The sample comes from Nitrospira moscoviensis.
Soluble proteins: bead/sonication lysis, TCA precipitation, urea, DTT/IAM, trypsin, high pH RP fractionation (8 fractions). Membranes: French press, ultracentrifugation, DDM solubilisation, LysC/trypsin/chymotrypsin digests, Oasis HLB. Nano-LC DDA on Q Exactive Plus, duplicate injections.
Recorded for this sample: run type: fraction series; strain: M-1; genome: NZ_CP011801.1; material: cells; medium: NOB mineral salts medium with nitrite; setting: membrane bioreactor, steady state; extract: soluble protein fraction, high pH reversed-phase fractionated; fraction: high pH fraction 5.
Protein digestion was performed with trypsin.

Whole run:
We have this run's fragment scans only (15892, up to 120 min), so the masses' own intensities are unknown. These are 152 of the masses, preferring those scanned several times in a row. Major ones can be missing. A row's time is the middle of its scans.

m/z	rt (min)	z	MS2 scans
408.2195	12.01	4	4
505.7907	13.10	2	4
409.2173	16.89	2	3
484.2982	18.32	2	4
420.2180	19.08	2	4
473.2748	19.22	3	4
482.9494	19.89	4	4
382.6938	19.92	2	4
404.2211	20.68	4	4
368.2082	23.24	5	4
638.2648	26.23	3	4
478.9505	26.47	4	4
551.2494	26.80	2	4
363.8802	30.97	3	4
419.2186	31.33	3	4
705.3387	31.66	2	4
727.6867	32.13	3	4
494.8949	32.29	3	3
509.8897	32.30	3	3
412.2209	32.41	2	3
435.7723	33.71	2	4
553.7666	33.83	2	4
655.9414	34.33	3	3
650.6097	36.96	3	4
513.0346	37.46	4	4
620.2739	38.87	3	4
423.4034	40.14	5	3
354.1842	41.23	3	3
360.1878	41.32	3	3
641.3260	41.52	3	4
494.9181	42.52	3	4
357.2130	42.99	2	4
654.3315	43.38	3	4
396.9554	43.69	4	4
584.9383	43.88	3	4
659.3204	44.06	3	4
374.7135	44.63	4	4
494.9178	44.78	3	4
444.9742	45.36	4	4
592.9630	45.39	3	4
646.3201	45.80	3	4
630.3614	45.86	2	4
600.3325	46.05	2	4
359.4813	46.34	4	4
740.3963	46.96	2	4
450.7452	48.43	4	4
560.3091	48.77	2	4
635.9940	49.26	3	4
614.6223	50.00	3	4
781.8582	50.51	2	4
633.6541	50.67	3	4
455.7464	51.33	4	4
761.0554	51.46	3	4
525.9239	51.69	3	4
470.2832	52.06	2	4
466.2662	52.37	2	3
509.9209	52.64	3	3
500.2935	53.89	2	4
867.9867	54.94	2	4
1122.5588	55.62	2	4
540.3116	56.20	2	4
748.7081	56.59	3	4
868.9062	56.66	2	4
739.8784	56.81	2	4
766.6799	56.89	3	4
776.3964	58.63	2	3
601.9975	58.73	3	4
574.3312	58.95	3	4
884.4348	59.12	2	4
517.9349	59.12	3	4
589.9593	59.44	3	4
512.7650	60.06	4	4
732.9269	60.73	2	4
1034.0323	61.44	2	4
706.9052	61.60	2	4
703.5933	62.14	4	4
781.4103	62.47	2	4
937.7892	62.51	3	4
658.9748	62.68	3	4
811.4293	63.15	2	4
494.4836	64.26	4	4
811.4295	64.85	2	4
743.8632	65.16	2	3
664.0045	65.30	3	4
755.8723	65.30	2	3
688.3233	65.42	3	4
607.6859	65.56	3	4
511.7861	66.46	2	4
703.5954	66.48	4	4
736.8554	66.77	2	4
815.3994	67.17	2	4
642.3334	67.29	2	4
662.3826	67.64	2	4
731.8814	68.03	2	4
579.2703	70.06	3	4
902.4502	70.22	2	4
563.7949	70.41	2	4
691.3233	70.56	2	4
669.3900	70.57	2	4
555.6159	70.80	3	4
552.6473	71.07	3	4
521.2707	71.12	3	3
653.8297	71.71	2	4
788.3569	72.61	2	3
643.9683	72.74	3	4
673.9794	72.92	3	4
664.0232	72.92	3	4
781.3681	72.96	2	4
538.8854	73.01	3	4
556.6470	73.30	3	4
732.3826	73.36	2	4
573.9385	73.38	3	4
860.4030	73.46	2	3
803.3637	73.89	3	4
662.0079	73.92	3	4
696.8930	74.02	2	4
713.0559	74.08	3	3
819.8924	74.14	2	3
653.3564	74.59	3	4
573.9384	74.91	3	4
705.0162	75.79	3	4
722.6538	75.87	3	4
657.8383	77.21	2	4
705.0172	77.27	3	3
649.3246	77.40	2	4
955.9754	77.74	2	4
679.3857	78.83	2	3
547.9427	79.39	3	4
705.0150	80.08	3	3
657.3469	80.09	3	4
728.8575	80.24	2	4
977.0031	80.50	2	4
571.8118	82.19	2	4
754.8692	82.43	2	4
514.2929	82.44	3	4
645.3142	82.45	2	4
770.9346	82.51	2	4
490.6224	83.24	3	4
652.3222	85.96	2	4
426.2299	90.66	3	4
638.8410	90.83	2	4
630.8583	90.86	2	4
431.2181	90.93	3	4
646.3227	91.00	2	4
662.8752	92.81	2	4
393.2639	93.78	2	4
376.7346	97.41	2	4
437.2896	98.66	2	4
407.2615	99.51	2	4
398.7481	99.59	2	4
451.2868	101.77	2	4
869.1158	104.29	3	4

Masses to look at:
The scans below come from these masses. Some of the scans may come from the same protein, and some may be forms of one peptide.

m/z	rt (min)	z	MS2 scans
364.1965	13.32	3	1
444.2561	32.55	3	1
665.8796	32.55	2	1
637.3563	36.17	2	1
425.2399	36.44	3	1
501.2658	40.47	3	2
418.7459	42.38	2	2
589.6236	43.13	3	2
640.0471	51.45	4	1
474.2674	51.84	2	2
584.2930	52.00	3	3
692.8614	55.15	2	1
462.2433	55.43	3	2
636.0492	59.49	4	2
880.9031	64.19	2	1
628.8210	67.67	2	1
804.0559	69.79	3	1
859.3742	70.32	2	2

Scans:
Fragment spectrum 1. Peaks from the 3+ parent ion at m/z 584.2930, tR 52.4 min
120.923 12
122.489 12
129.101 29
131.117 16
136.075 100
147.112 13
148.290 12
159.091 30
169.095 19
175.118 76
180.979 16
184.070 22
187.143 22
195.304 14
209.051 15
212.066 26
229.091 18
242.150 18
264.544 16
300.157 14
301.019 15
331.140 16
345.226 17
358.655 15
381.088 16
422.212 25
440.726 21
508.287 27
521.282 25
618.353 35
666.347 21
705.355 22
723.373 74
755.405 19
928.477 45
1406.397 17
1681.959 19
Sequence: NIHGVVGYGMGGTYAVR
Conf.: 0.90
Other contenders: none found
From: Putative Carboxymethylenebutenolidase (NITMOv2_2241, A0A0K2GDG4)
Matched peaks: [(136.075, "imm(Y)"), (175.118, "y(1)"), (345.226, "y(3)"), (422.212, "b(4)"), (440.726, "b(9)-NH3(2+)"), (508.287, "y(4)"), (521.282, "b(5)"), (666.347, "y(6)"), (705.355, "y(7)-H2O"), (723.373, "y(7)")]

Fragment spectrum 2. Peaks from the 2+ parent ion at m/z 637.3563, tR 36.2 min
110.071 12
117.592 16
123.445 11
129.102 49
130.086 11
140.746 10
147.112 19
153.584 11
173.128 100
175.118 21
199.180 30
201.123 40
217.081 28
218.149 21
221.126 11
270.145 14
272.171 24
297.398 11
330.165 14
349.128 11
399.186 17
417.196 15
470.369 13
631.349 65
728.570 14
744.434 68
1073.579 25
Sequence: SISEILGSSKPR
Conf.: 0.99
Other contenders: none found
From: Uncharacterized protein (NITMOv2_1254, A0A0K2GAQ2)
Matched peaks: [(173.128, "a(2)"), (175.118, "y(1)"), (201.123, "b(2)"), (217.081, "internal SE"), (270.145, "b(3)-H2O"), (272.171, "y(2)"), (330.165, "internal ISE"), (399.186, "b(4)-H2O"), (417.196, "b(4)"), (631.349, "y(6)"), (744.434, "y(7)")]

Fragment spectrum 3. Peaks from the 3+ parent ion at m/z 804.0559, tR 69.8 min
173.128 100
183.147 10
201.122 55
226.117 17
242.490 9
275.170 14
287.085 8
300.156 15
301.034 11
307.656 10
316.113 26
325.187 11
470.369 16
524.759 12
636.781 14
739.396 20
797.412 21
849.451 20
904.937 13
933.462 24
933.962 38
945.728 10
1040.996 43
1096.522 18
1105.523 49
Sequence: TVESQGSEDREPFVSLQQFAR
Conf.: 0.90
Other contenders: none found
From: Uncharacterized protein (NITMOv2_0210, A0A0K2G711)
Matched peaks: [(173.128, "a(2)"), (201.122, "b(2)"), (739.396, "y(12)(2+)"), (849.451, "y(7)"), (904.937, "y(15)(2+)"), (933.462, "y(16)(2+)"), (933.962, "y(16)(2+) 13C"), (1040.996, "y(18)(2+)"), (1096.522, "y(19)-H2O(2+)"), (1105.523, "y(19)(2+)")]

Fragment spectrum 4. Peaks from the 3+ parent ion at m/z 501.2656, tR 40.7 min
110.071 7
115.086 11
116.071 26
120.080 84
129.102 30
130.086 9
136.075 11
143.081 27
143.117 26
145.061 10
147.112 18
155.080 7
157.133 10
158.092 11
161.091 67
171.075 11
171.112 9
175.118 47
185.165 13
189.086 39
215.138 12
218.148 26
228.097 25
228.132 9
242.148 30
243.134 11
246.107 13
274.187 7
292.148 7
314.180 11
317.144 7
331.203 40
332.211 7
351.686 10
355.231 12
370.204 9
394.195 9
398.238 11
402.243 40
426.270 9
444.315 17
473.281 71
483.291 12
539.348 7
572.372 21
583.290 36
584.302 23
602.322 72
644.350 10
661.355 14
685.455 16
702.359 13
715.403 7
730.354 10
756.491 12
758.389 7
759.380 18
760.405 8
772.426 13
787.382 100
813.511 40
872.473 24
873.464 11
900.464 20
Sequence: RPNTGGFGLEAAGVR
Conf.: 0.99
Other contenders: none found
From: Mercuric reductase (merA, A0A0K2GIB4)
Matched peaks: [(115.086, "internal AA-CO"), (120.080, "imm(F)"), (143.081, "internal AA"), (143.117, "internal GL-CO"), (158.092, "y(1)-NH3"), (171.112, "internal GL"), (175.118, "y(1)"), (215.138, "internal LE-CO"), (228.132, "internal AGV"), (243.134, "internal LE"), (274.187, "y(2)"), (292.148, "b(6)(2+)"), (314.180, "y(3)-NH3"), (331.203, "y(3)"), (394.195, "b(8)(2+)"), (402.243, "y(4)"), (473.281, "y(5)"), (583.290, "b(6)"), (584.302, "y(6)-H2O"), (602.322, "y(6)"), (702.359, "a(7)"), (715.403, "y(7)"), (730.354, "b(7)"), (759.380, "a(8)"), (772.426, "y(8)"), (787.382, "b(8)"), (872.473, "a(9)"), (900.464, "b(9)")]
Probably co-isolated: TSGALQLIAK/2 at m/z 501.30, with y(1) 147.112, b(2) 189.086, y(2) 218.148, b(3) 246.107, b(4) 317.144, y(4) 444.315, y(5) 572.372, y(6) 685.455, y(7) 756.491, y(8) 813.511

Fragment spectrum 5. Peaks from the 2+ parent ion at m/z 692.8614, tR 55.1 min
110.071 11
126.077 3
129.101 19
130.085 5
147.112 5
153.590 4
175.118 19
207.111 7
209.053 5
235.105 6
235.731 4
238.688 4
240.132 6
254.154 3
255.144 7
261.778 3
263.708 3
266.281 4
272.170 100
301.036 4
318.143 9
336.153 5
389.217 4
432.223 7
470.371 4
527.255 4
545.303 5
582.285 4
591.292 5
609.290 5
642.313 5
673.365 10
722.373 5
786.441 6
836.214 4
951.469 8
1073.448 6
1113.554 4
Sequence: LSVGDHLLYDPR
Conf.: 0.90
Other contenders: none found
From: Proteasome-associated ATPase (arc, A0A0K2GG68)
Matched peaks: [(110.071, "imm(H)"), (175.118, "y(1)"), (255.144, "y(2)-NH3"), (272.170, "y(2)"), (591.292, "b(6)-H2O"), (609.290, "b(6)"), (722.373, "b(7)"), (1113.554, "b(10)")]

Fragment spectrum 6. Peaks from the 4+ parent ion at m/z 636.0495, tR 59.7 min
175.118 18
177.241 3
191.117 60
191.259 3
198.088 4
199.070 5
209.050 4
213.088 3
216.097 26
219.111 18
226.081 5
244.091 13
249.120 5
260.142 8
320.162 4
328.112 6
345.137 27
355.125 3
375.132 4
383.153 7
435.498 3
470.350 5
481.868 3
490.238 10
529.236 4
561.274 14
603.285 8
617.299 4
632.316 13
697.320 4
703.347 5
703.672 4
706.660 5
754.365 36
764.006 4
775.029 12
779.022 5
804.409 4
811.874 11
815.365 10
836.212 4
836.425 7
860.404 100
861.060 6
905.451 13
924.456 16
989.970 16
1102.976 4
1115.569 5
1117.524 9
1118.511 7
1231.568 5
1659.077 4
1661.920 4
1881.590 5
Sequence: AFTNEMKPDAYRPDTTAAAWER
Conf.: 0.99
Other contenders: none found
From: Putative Carboxymethylenebutenolidase (NITMOv2_2241, A0A0K2GDG4)
Matched peaks: [(175.118, "y(1)"), (191.117, "a(2)"), (198.088, "internal TN-H2O"), (213.088, "internal PD"), (216.097, "internal TN"), (219.111, "b(2)"), (226.081, "internal NE-H2O"), (244.091, "internal NE"), (260.142, "internal MK"), (320.162, "b(3)"), (345.137, "internal TNE"), (375.132, "internal NEM"), (490.238, "y(3)"), (561.274, "y(4)"), (603.285, "internal PDAYR"), (632.316, "y(5)"), (703.347, "y(6)"), (754.365, "y(13)(2+)"), (775.029, "y(20)(3+)"), (804.409, "y(7)"), (811.874, "y(14)(2+)"), (860.404, "y(15)(2+)"), (905.451, "y(8)"), (924.456, "y(16)(2+)"), (989.970, "y(17)(2+)"), (1117.524, "y(10)")]

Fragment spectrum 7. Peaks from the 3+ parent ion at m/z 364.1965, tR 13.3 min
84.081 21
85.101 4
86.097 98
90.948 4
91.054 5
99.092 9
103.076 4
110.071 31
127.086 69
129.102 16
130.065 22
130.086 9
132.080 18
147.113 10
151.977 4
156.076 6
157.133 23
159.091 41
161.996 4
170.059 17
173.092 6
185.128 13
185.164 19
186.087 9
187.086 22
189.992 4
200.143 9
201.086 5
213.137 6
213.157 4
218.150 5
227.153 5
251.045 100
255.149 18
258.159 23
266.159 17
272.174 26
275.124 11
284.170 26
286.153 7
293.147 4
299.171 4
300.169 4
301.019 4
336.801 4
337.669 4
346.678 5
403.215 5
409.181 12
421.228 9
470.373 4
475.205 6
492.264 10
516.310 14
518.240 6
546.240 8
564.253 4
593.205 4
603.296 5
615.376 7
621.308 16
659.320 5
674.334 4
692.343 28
Sequence: VWLAEAHHK
Conf.: 0.99
Other contenders: none found
From: Uncharacterized protein (NITMOv2_0210, A0A0K2G711)
Matched peaks: [(84.081, "imm(K-NH3)"), (86.097, "imm(L/I)"), (110.071, "imm(H)"), (129.102, "y(1)-H2O"), (130.086, "y(1)-NH3"), (147.113, "y(1)"), (159.091, "imm(W)"), (258.159, "a(2)"), (266.159, "y(2)-H2O"), (284.170, "y(2)"), (286.153, "b(2)"), (337.669, "y(6)-H2O(2+)"), (346.678, "y(6)(2+)"), (403.215, "y(7)(2+)"), (409.181, "internal AEAH"), (421.228, "y(3)"), (475.205, "internal EAHH"), (492.264, "y(4)"), (603.296, "y(5)-H2O"), (621.308, "y(5)"), (674.334, "y(6)-H2O"), (692.343, "y(6)")]

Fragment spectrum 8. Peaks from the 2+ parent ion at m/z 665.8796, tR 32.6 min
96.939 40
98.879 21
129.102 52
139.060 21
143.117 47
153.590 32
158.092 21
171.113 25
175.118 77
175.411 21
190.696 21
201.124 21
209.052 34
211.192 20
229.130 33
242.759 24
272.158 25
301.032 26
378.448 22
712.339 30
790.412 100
Sequence: AVTLRPNYAVAR
Conf.: 0.90
Other contenders: none found
From: Uncharacterized protein (NITMOv2_0210, A0A0K2G711)
Matched peaks: [(143.117, "a(2)"), (158.092, "y(1)-NH3"), (171.113, "b(2)"), (175.118, "y(1)"), (201.124, "internal VT"), (229.130, "y(2)-NH3"), (272.158, "b(3)"), (790.412, "y(7)")]

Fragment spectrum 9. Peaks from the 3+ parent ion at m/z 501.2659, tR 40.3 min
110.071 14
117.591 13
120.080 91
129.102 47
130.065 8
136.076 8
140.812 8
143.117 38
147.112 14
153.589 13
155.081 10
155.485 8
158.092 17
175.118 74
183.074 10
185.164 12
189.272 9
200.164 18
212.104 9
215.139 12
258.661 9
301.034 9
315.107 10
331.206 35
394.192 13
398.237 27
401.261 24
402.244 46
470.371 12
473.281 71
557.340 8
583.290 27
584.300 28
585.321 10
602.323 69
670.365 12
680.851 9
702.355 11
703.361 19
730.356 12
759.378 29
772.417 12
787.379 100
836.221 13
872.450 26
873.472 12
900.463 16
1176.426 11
The same precursor as scan 4 and at about the same time. Recurring here: scan 4's b(8)(2+), b(9), y(1), y(3), y(4), y(5), y(6) and y(8).
Sequence: RPNTGGFGLEAAGVR
Conf.: 0.99
Other contenders: none found
From: Mercuric reductase (merA, A0A0K2GIB4)
Matched peaks: [(120.080, "imm(F)"), (158.092, "y(1)-NH3"), (175.118, "y(1)"), (331.206, "y(3)"), (394.192, "b(8)(2+)"), (402.244, "y(4)"), (473.281, "y(5)"), (583.290, "b(6)"), (602.323, "y(6)"), (730.356, "b(7)"), (772.417, "y(8)"), (787.379, "b(8)"), (900.463, "b(9)")]

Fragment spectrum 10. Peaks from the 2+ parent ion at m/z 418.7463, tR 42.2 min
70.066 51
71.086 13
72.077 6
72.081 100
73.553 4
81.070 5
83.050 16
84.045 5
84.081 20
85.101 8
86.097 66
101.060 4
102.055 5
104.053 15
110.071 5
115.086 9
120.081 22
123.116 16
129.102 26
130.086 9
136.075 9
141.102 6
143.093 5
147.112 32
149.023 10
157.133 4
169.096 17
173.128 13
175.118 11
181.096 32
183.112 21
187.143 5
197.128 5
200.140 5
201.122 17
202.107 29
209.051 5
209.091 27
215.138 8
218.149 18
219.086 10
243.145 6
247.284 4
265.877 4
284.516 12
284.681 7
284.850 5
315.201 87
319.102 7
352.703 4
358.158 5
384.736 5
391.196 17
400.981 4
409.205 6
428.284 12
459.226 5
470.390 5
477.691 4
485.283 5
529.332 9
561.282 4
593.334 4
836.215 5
Sequence: none found

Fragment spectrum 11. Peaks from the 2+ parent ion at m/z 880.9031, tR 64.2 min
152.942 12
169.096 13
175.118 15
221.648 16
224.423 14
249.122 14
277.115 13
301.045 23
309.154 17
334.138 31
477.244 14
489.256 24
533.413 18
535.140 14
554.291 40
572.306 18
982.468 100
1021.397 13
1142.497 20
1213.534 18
Sequence: FEGLTAC(cam)PPPSDWQR
Conf.: 0.99
Other contenders: none found
From: Mercuric reductase (merA, A0A0K2GIB4)
Matched peaks: [(175.118, "y(1)"), (249.122, "a(2)"), (277.115, "b(2)"), (334.138, "b(3)"), (489.256, "y(3)"), (982.468, "y(8)"), (1142.497, "y(9)"), (1213.534, "y(10)")]

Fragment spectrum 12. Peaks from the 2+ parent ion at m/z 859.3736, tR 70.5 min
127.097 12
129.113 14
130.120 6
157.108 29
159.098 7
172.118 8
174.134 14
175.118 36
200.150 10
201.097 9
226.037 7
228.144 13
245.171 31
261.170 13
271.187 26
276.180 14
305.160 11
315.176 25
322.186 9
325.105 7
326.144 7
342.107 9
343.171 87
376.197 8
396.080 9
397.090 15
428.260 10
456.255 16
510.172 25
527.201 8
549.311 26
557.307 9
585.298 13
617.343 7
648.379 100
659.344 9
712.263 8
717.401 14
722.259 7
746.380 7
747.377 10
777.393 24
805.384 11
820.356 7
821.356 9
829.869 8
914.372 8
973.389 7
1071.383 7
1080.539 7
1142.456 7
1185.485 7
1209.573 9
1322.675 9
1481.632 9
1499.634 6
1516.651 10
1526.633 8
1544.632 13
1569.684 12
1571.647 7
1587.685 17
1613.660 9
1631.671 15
Sequence: unassigned

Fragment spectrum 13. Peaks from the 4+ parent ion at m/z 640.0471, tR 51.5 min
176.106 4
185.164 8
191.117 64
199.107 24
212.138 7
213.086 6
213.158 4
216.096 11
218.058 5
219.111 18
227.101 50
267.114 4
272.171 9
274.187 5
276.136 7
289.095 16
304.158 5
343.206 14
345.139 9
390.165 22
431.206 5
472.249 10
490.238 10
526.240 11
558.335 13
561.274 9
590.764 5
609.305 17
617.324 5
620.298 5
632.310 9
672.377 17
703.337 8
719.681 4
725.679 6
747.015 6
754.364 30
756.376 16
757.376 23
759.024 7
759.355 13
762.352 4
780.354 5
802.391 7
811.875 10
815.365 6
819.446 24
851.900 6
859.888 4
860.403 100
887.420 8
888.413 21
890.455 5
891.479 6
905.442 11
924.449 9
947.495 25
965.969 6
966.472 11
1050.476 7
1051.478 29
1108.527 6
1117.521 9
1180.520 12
Relative to scan 6, the neutral mass is about 15.99 Da heavier. Recurring here: scan 6's y(4), y(5), y(8), y(10), y(13)(2+), y(14)(2+), y(15)(2+) and y(16)(2+). Moved by the same mass, divided by the ion's charge: that scan's y(20)(3+) to 780.354.
Sequence: AFTNEM(ox)KPDAYRPDTTAAAWER
Conf.: 0.99
Other contenders: none found
From: Putative Carboxymethylenebutenolidase (NITMOv2_2241, A0A0K2GDG4)
Matched peaks: [(191.117, "a(2)"), (219.111, "b(2)"), (304.158, "y(2)"), (345.139, "internal TNE"), (490.238, "y(3)"), (561.274, "y(4)"), (632.310, "y(5)"), (754.364, "y(13)(2+)"), (780.354, "y(20)(3+)"), (811.875, "y(14)(2+)"), (860.403, "y(15)(2+)"), (888.413, "y(8)-NH3"), (905.442, "y(8)"), (924.449, "y(16)(2+)"), (1117.521, "y(10)")]

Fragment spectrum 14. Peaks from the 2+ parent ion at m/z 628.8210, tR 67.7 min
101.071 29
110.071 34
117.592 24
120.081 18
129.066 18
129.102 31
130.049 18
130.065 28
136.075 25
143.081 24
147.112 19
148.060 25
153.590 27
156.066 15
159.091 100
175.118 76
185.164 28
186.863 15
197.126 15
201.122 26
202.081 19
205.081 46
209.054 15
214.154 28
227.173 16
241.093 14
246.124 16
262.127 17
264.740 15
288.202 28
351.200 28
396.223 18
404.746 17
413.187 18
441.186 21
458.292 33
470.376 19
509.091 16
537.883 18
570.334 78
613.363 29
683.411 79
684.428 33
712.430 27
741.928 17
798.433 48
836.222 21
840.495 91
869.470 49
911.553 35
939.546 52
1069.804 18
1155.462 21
Sequence: GGSWADLPNALR
Conf.: 0.99
Other contenders: none found
From: Sulfatase-modifying factor enzyme-like domain-containing protein (NITMOv2_3784, A0A0K2GGU1)
Matched peaks: [(159.091, "imm(W)"), (175.118, "y(1)"), (202.081, "b(3)"), (288.202, "y(2)"), (396.223, "internal LPNA"), (441.186, "b(5)-H2O"), (570.334, "y(5)"), (683.411, "y(6)"), (798.433, "y(7)"), (869.470, "y(8)")]

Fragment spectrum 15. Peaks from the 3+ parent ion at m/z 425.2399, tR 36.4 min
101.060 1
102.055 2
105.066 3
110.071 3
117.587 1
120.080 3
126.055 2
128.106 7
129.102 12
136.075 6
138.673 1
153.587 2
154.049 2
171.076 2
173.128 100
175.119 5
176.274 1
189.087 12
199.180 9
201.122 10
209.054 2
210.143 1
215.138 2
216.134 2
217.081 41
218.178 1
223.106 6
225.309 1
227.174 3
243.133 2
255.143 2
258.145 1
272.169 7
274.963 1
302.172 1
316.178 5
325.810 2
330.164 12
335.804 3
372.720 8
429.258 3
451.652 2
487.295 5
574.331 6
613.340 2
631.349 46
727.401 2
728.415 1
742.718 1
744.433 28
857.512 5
The same neutral mass as scan 2, at another charge and at about the same time. Recurring here: scan 2's b(2), y(1), y(2), y(6) and y(7).
Sequence: SISEILGSSKPR
Conf.: 0.98
Other contenders: none found
From: Uncharacterized protein (NITMOv2_1254, A0A0K2GAQ2)
Matched peaks: [(102.055, "imm(E)"), (173.128, "a(2)"), (175.119, "y(1)"), (189.087, "internal SE-CO"), (199.180, "internal IL-CO"), (201.122, "b(2)"), (215.138, "internal EI-CO"), (216.134, "internal SK"), (217.081, "internal SE"), (227.174, "internal IL"), (243.133, "internal EI"), (255.143, "y(2)-NH3"), (258.145, "internal LGS"), (272.169, "y(2)"), (316.178, "y(6)(2+)"), (330.164, "internal ISE"), (372.720, "y(7)(2+)"), (429.258, "y(8)(2+)"), (487.295, "y(4)"), (574.331, "y(5)"), (613.340, "y(6)-H2O"), (631.349, "y(6)"), (727.401, "y(7)-NH3"), (744.433, "y(7)"), (857.512, "y(8)")]

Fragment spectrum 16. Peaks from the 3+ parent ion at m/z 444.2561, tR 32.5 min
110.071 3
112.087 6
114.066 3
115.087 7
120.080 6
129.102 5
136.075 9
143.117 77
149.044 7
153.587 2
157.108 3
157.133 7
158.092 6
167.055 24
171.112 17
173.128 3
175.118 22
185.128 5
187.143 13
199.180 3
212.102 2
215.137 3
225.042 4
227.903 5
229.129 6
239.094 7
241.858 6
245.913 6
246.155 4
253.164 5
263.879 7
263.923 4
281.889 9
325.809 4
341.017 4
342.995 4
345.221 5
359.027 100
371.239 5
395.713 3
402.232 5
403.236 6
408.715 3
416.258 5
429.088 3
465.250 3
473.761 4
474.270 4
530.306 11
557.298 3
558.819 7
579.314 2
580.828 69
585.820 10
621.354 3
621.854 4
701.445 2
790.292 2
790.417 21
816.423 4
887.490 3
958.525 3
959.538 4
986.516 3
The same neutral mass as scan 8, in a different charge state and at about the same time. The peaks in common include scan 8's b(2), y(1) and y(7).
Sequence: AVTLRPNYAVAR
Conf.: 0.99
Other contenders: none found
From: Uncharacterized protein (NITMOv2_0210, A0A0K2G711)
Matched peaks: [(112.087, "imm(R-NH3)"), (136.075, "imm(Y)"), (143.117, "a(2)"), (157.108, "y(1)-H2O"), (158.092, "y(1)-NH3"), (171.112, "b(2)"), (175.118, "y(1)"), (187.143, "internal TL-CO"), (212.102, "internal PN"), (215.137, "internal TL"), (229.129, "y(2)-NH3"), (246.155, "y(2)"), (345.221, "y(3)"), (371.239, "internal TLR"), (395.713, "y(7)(2+)"), (416.258, "y(4)"), (465.250, "y(8)-NH3(2+)"), (473.761, "y(8)(2+)"), (530.306, "y(9)(2+)"), (579.314, "y(5)"), (580.828, "y(10)(2+)"), (621.354, "y(11)-H2O(2+)"), (621.854, "y(11)-NH3(2+)"), (790.417, "y(7)")]

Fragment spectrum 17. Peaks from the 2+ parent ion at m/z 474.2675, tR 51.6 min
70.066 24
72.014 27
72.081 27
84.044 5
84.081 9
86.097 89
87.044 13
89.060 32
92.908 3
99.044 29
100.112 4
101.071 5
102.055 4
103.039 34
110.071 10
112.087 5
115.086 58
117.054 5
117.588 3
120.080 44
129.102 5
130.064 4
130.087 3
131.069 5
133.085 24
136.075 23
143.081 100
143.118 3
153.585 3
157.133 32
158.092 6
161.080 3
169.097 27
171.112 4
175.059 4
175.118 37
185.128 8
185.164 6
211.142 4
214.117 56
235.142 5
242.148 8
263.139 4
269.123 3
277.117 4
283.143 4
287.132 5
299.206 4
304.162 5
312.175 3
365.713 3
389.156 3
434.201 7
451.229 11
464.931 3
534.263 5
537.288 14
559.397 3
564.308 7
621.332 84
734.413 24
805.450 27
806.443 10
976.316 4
Sequence: AAALGLFER
Conf.: 0.99
Other contenders: none found
From: Uncharacterized protein (NITMOv2_0210, A0A0K2G711)
Matched peaks: [(84.044, "imm(E-H2O)"), (86.097, "imm(L/I)"), (102.055, "imm(E)"), (112.087, "imm(R-NH3)"), (115.086, "a(2)"), (120.080, "imm(F)"), (143.081, "b(2)"), (143.118, "internal LG-CO"), (157.133, "internal AL-CO"), (158.092, "y(1)-NH3"), (171.112, "internal LG"), (175.118, "y(1)"), (185.128, "internal AL"), (214.117, "b(3)"), (242.148, "internal ALG"), (277.117, "internal FE"), (287.132, "y(2)-NH3"), (304.162, "y(2)"), (434.201, "y(3)-NH3"), (451.229, "y(3)"), (564.308, "y(4)"), (621.332, "y(5)"), (734.413, "y(6)"), (805.450, "y(7)")]

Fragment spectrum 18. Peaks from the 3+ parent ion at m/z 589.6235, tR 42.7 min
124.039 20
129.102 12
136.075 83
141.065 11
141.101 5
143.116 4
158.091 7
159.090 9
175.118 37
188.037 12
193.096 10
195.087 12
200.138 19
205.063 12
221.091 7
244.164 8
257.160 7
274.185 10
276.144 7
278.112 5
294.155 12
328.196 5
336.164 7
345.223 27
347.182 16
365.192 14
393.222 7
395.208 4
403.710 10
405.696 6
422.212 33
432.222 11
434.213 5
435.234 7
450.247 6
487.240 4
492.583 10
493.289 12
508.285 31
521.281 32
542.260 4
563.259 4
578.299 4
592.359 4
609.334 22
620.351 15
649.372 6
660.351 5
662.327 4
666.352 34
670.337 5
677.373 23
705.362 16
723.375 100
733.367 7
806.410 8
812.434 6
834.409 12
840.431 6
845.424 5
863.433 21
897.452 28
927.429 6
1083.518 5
Against scan 1, the neutral mass is about 15.99 Da heavier. The peaks in common include that scan's b(4), b(5), y(1), y(3), y(4), y(6) and y(7).
Sequence: NIHGVVGYGM(ox)GGTYAVR
Conf.: 0.99
Other contenders: none found
From: Putative Carboxymethylenebutenolidase (NITMOv2_2241, A0A0K2GDG4)
Matched peaks: [(136.075, "imm(Y)"), (158.091, "y(1)-NH3"), (175.118, "y(1)"), (193.096, "internal GY-CO"), (195.087, "internal HG"), (200.138, "a(2)"), (205.063, "internal GM(ox)"), (221.091, "internal GY"), (257.160, "y(2)-NH3"), (274.185, "y(2)"), (278.112, "internal GYG"), (294.155, "internal HGV"), (328.196, "y(3)-NH3"), (345.223, "y(3)"), (347.182, "b(3)-H2O"), (365.192, "b(3)"), (393.222, "internal HGVV"), (422.212, "b(4)"), (493.289, "a(5)"), (508.285, "y(4)"), (521.281, "b(5)"), (542.260, "b(11)-H2O(2+)"), (609.334, "y(5)"), (620.351, "b(6)"), (649.372, "a(7)"), (660.351, "b(7)-NH3"), (666.352, "y(6)"), (677.373, "b(7)"), (705.362, "y(7)-H2O"), (723.375, "y(7)"), (806.410, "y(8)-CH4SO"), (812.434, "a(8)"), (840.431, "b(8)"), (863.433, "y(9)-CH4SO"), (897.452, "b(9)"), (927.429, "y(9)"), (1083.518, "y(11)-CH4SO")]

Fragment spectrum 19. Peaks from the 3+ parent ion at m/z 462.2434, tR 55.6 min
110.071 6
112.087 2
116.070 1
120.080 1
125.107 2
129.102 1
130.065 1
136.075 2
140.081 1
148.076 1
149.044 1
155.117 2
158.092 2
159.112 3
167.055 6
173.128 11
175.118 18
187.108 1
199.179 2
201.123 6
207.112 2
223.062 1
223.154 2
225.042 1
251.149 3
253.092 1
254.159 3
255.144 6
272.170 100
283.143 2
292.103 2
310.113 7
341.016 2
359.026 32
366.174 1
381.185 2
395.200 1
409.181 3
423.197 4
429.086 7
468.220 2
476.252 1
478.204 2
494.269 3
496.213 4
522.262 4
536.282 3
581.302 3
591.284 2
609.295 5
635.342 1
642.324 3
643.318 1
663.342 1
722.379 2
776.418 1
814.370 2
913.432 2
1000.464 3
Same neutral mass as scan 5, in a different charge state and at about the same time. Shared peaks include scan 5's b(6), b(7), y(1) and y(2).
Sequence: LSVGDHLLYDPR
Conf.: 0.90
Other contenders: none found
From: Proteasome-associated ATPase (arc, A0A0K2GG68)
Matched peaks: [(110.071, "imm(H)"), (112.087, "imm(R-NH3)"), (136.075, "imm(Y)"), (158.092, "y(1)-NH3"), (159.112, "internal SV-CO"), (173.128, "a(2)"), (175.118, "y(1)"), (187.108, "internal SV"), (201.123, "b(2)"), (223.154, "internal HL-CO"), (251.149, "internal HL"), (253.092, "internal DH"), (254.159, "y(2)-H2O"), (255.144, "y(2)-NH3"), (272.170, "y(2)"), (310.113, "internal GDH"), (366.174, "internal DHL"), (409.181, "internal VGDH"), (423.197, "internal GDHL"), (581.302, "a(6)"), (591.284, "b(6)-H2O"), (609.295, "b(6)"), (663.342, "y(5)"), (722.379, "b(7)"), (776.418, "y(6)")]

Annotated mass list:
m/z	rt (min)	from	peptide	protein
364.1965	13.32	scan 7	VWLAEAHHK	Uncharacterized protein (A0A0K2G711)
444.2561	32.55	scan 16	AVTLRPNYAVAR	Uncharacterized protein (A0A0K2G711)
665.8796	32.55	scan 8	AVTLRPNYAVAR	Uncharacterized protein (A0A0K2G711)
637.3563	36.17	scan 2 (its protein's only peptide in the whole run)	SISEILGSSKPR	Uncharacterized protein (A0A0K2GAQ2) (rests on one peptide)
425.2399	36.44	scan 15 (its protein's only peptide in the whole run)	SISEILGSSKPR	Uncharacterized protein (A0A0K2GAQ2) (rests on one peptide)
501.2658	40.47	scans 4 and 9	RPNTGGFGLEAAGVR	merA
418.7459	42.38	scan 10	unknown	-
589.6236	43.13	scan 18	NIHGVVGYGM(ox)GGTYAVR	Putative Carboxymethylenebutenolidase (A0A0K2GDG4)
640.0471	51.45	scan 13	AFTNEM(ox)KPDAYRPDTTAAAWER	Putative Carboxymethylenebutenolidase (A0A0K2GDG4)
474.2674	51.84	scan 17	AAALGLFER	Uncharacterized protein (A0A0K2G711)
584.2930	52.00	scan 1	NIHGVVGYGMGGTYAVR	Putative Carboxymethylenebutenolidase (A0A0K2GDG4)
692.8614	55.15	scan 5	LSVGDHLLYDPR	arc
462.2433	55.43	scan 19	LSVGDHLLYDPR	arc
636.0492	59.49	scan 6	AFTNEMKPDAYRPDTTAAAWER	Putative Carboxymethylenebutenolidase (A0A0K2GDG4)
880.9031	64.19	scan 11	FEGLTAC(cam)PPPSDWQR	merA
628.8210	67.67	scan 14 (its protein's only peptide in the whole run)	GGSWADLPNALR	Sulfatase-modifying factor enzyme-like domain-containing protein (A0A0K2GGU1) (rests on one peptide)
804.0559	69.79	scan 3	TVESQGSEDREPFVSLQQFAR	Uncharacterized protein (A0A0K2G711)
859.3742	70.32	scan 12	unknown	-

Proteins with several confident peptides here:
- Scans 1, 6, 13 and 18: 2 peptides of Putative Carboxymethylenebutenolidase (NITMOv2_2241, A0A0K2GDG4). These scans cover residues 144-160 and 233-254 of its 266 residues.
- Scans 3, 7, 8, 16 and 17: 4 peptides of Uncharacterized protein (NITMOv2_0210, A0A0K2G711). These scans cover residues 206-226, 259-267 and 313-333 of its 381 residues.
- Scans 4, 9 and 11: 2 peptides of Mercuric reductase (merA, A0A0K2GIB4). These scans cover residues 155-169 and 356-370 of its 554 residues.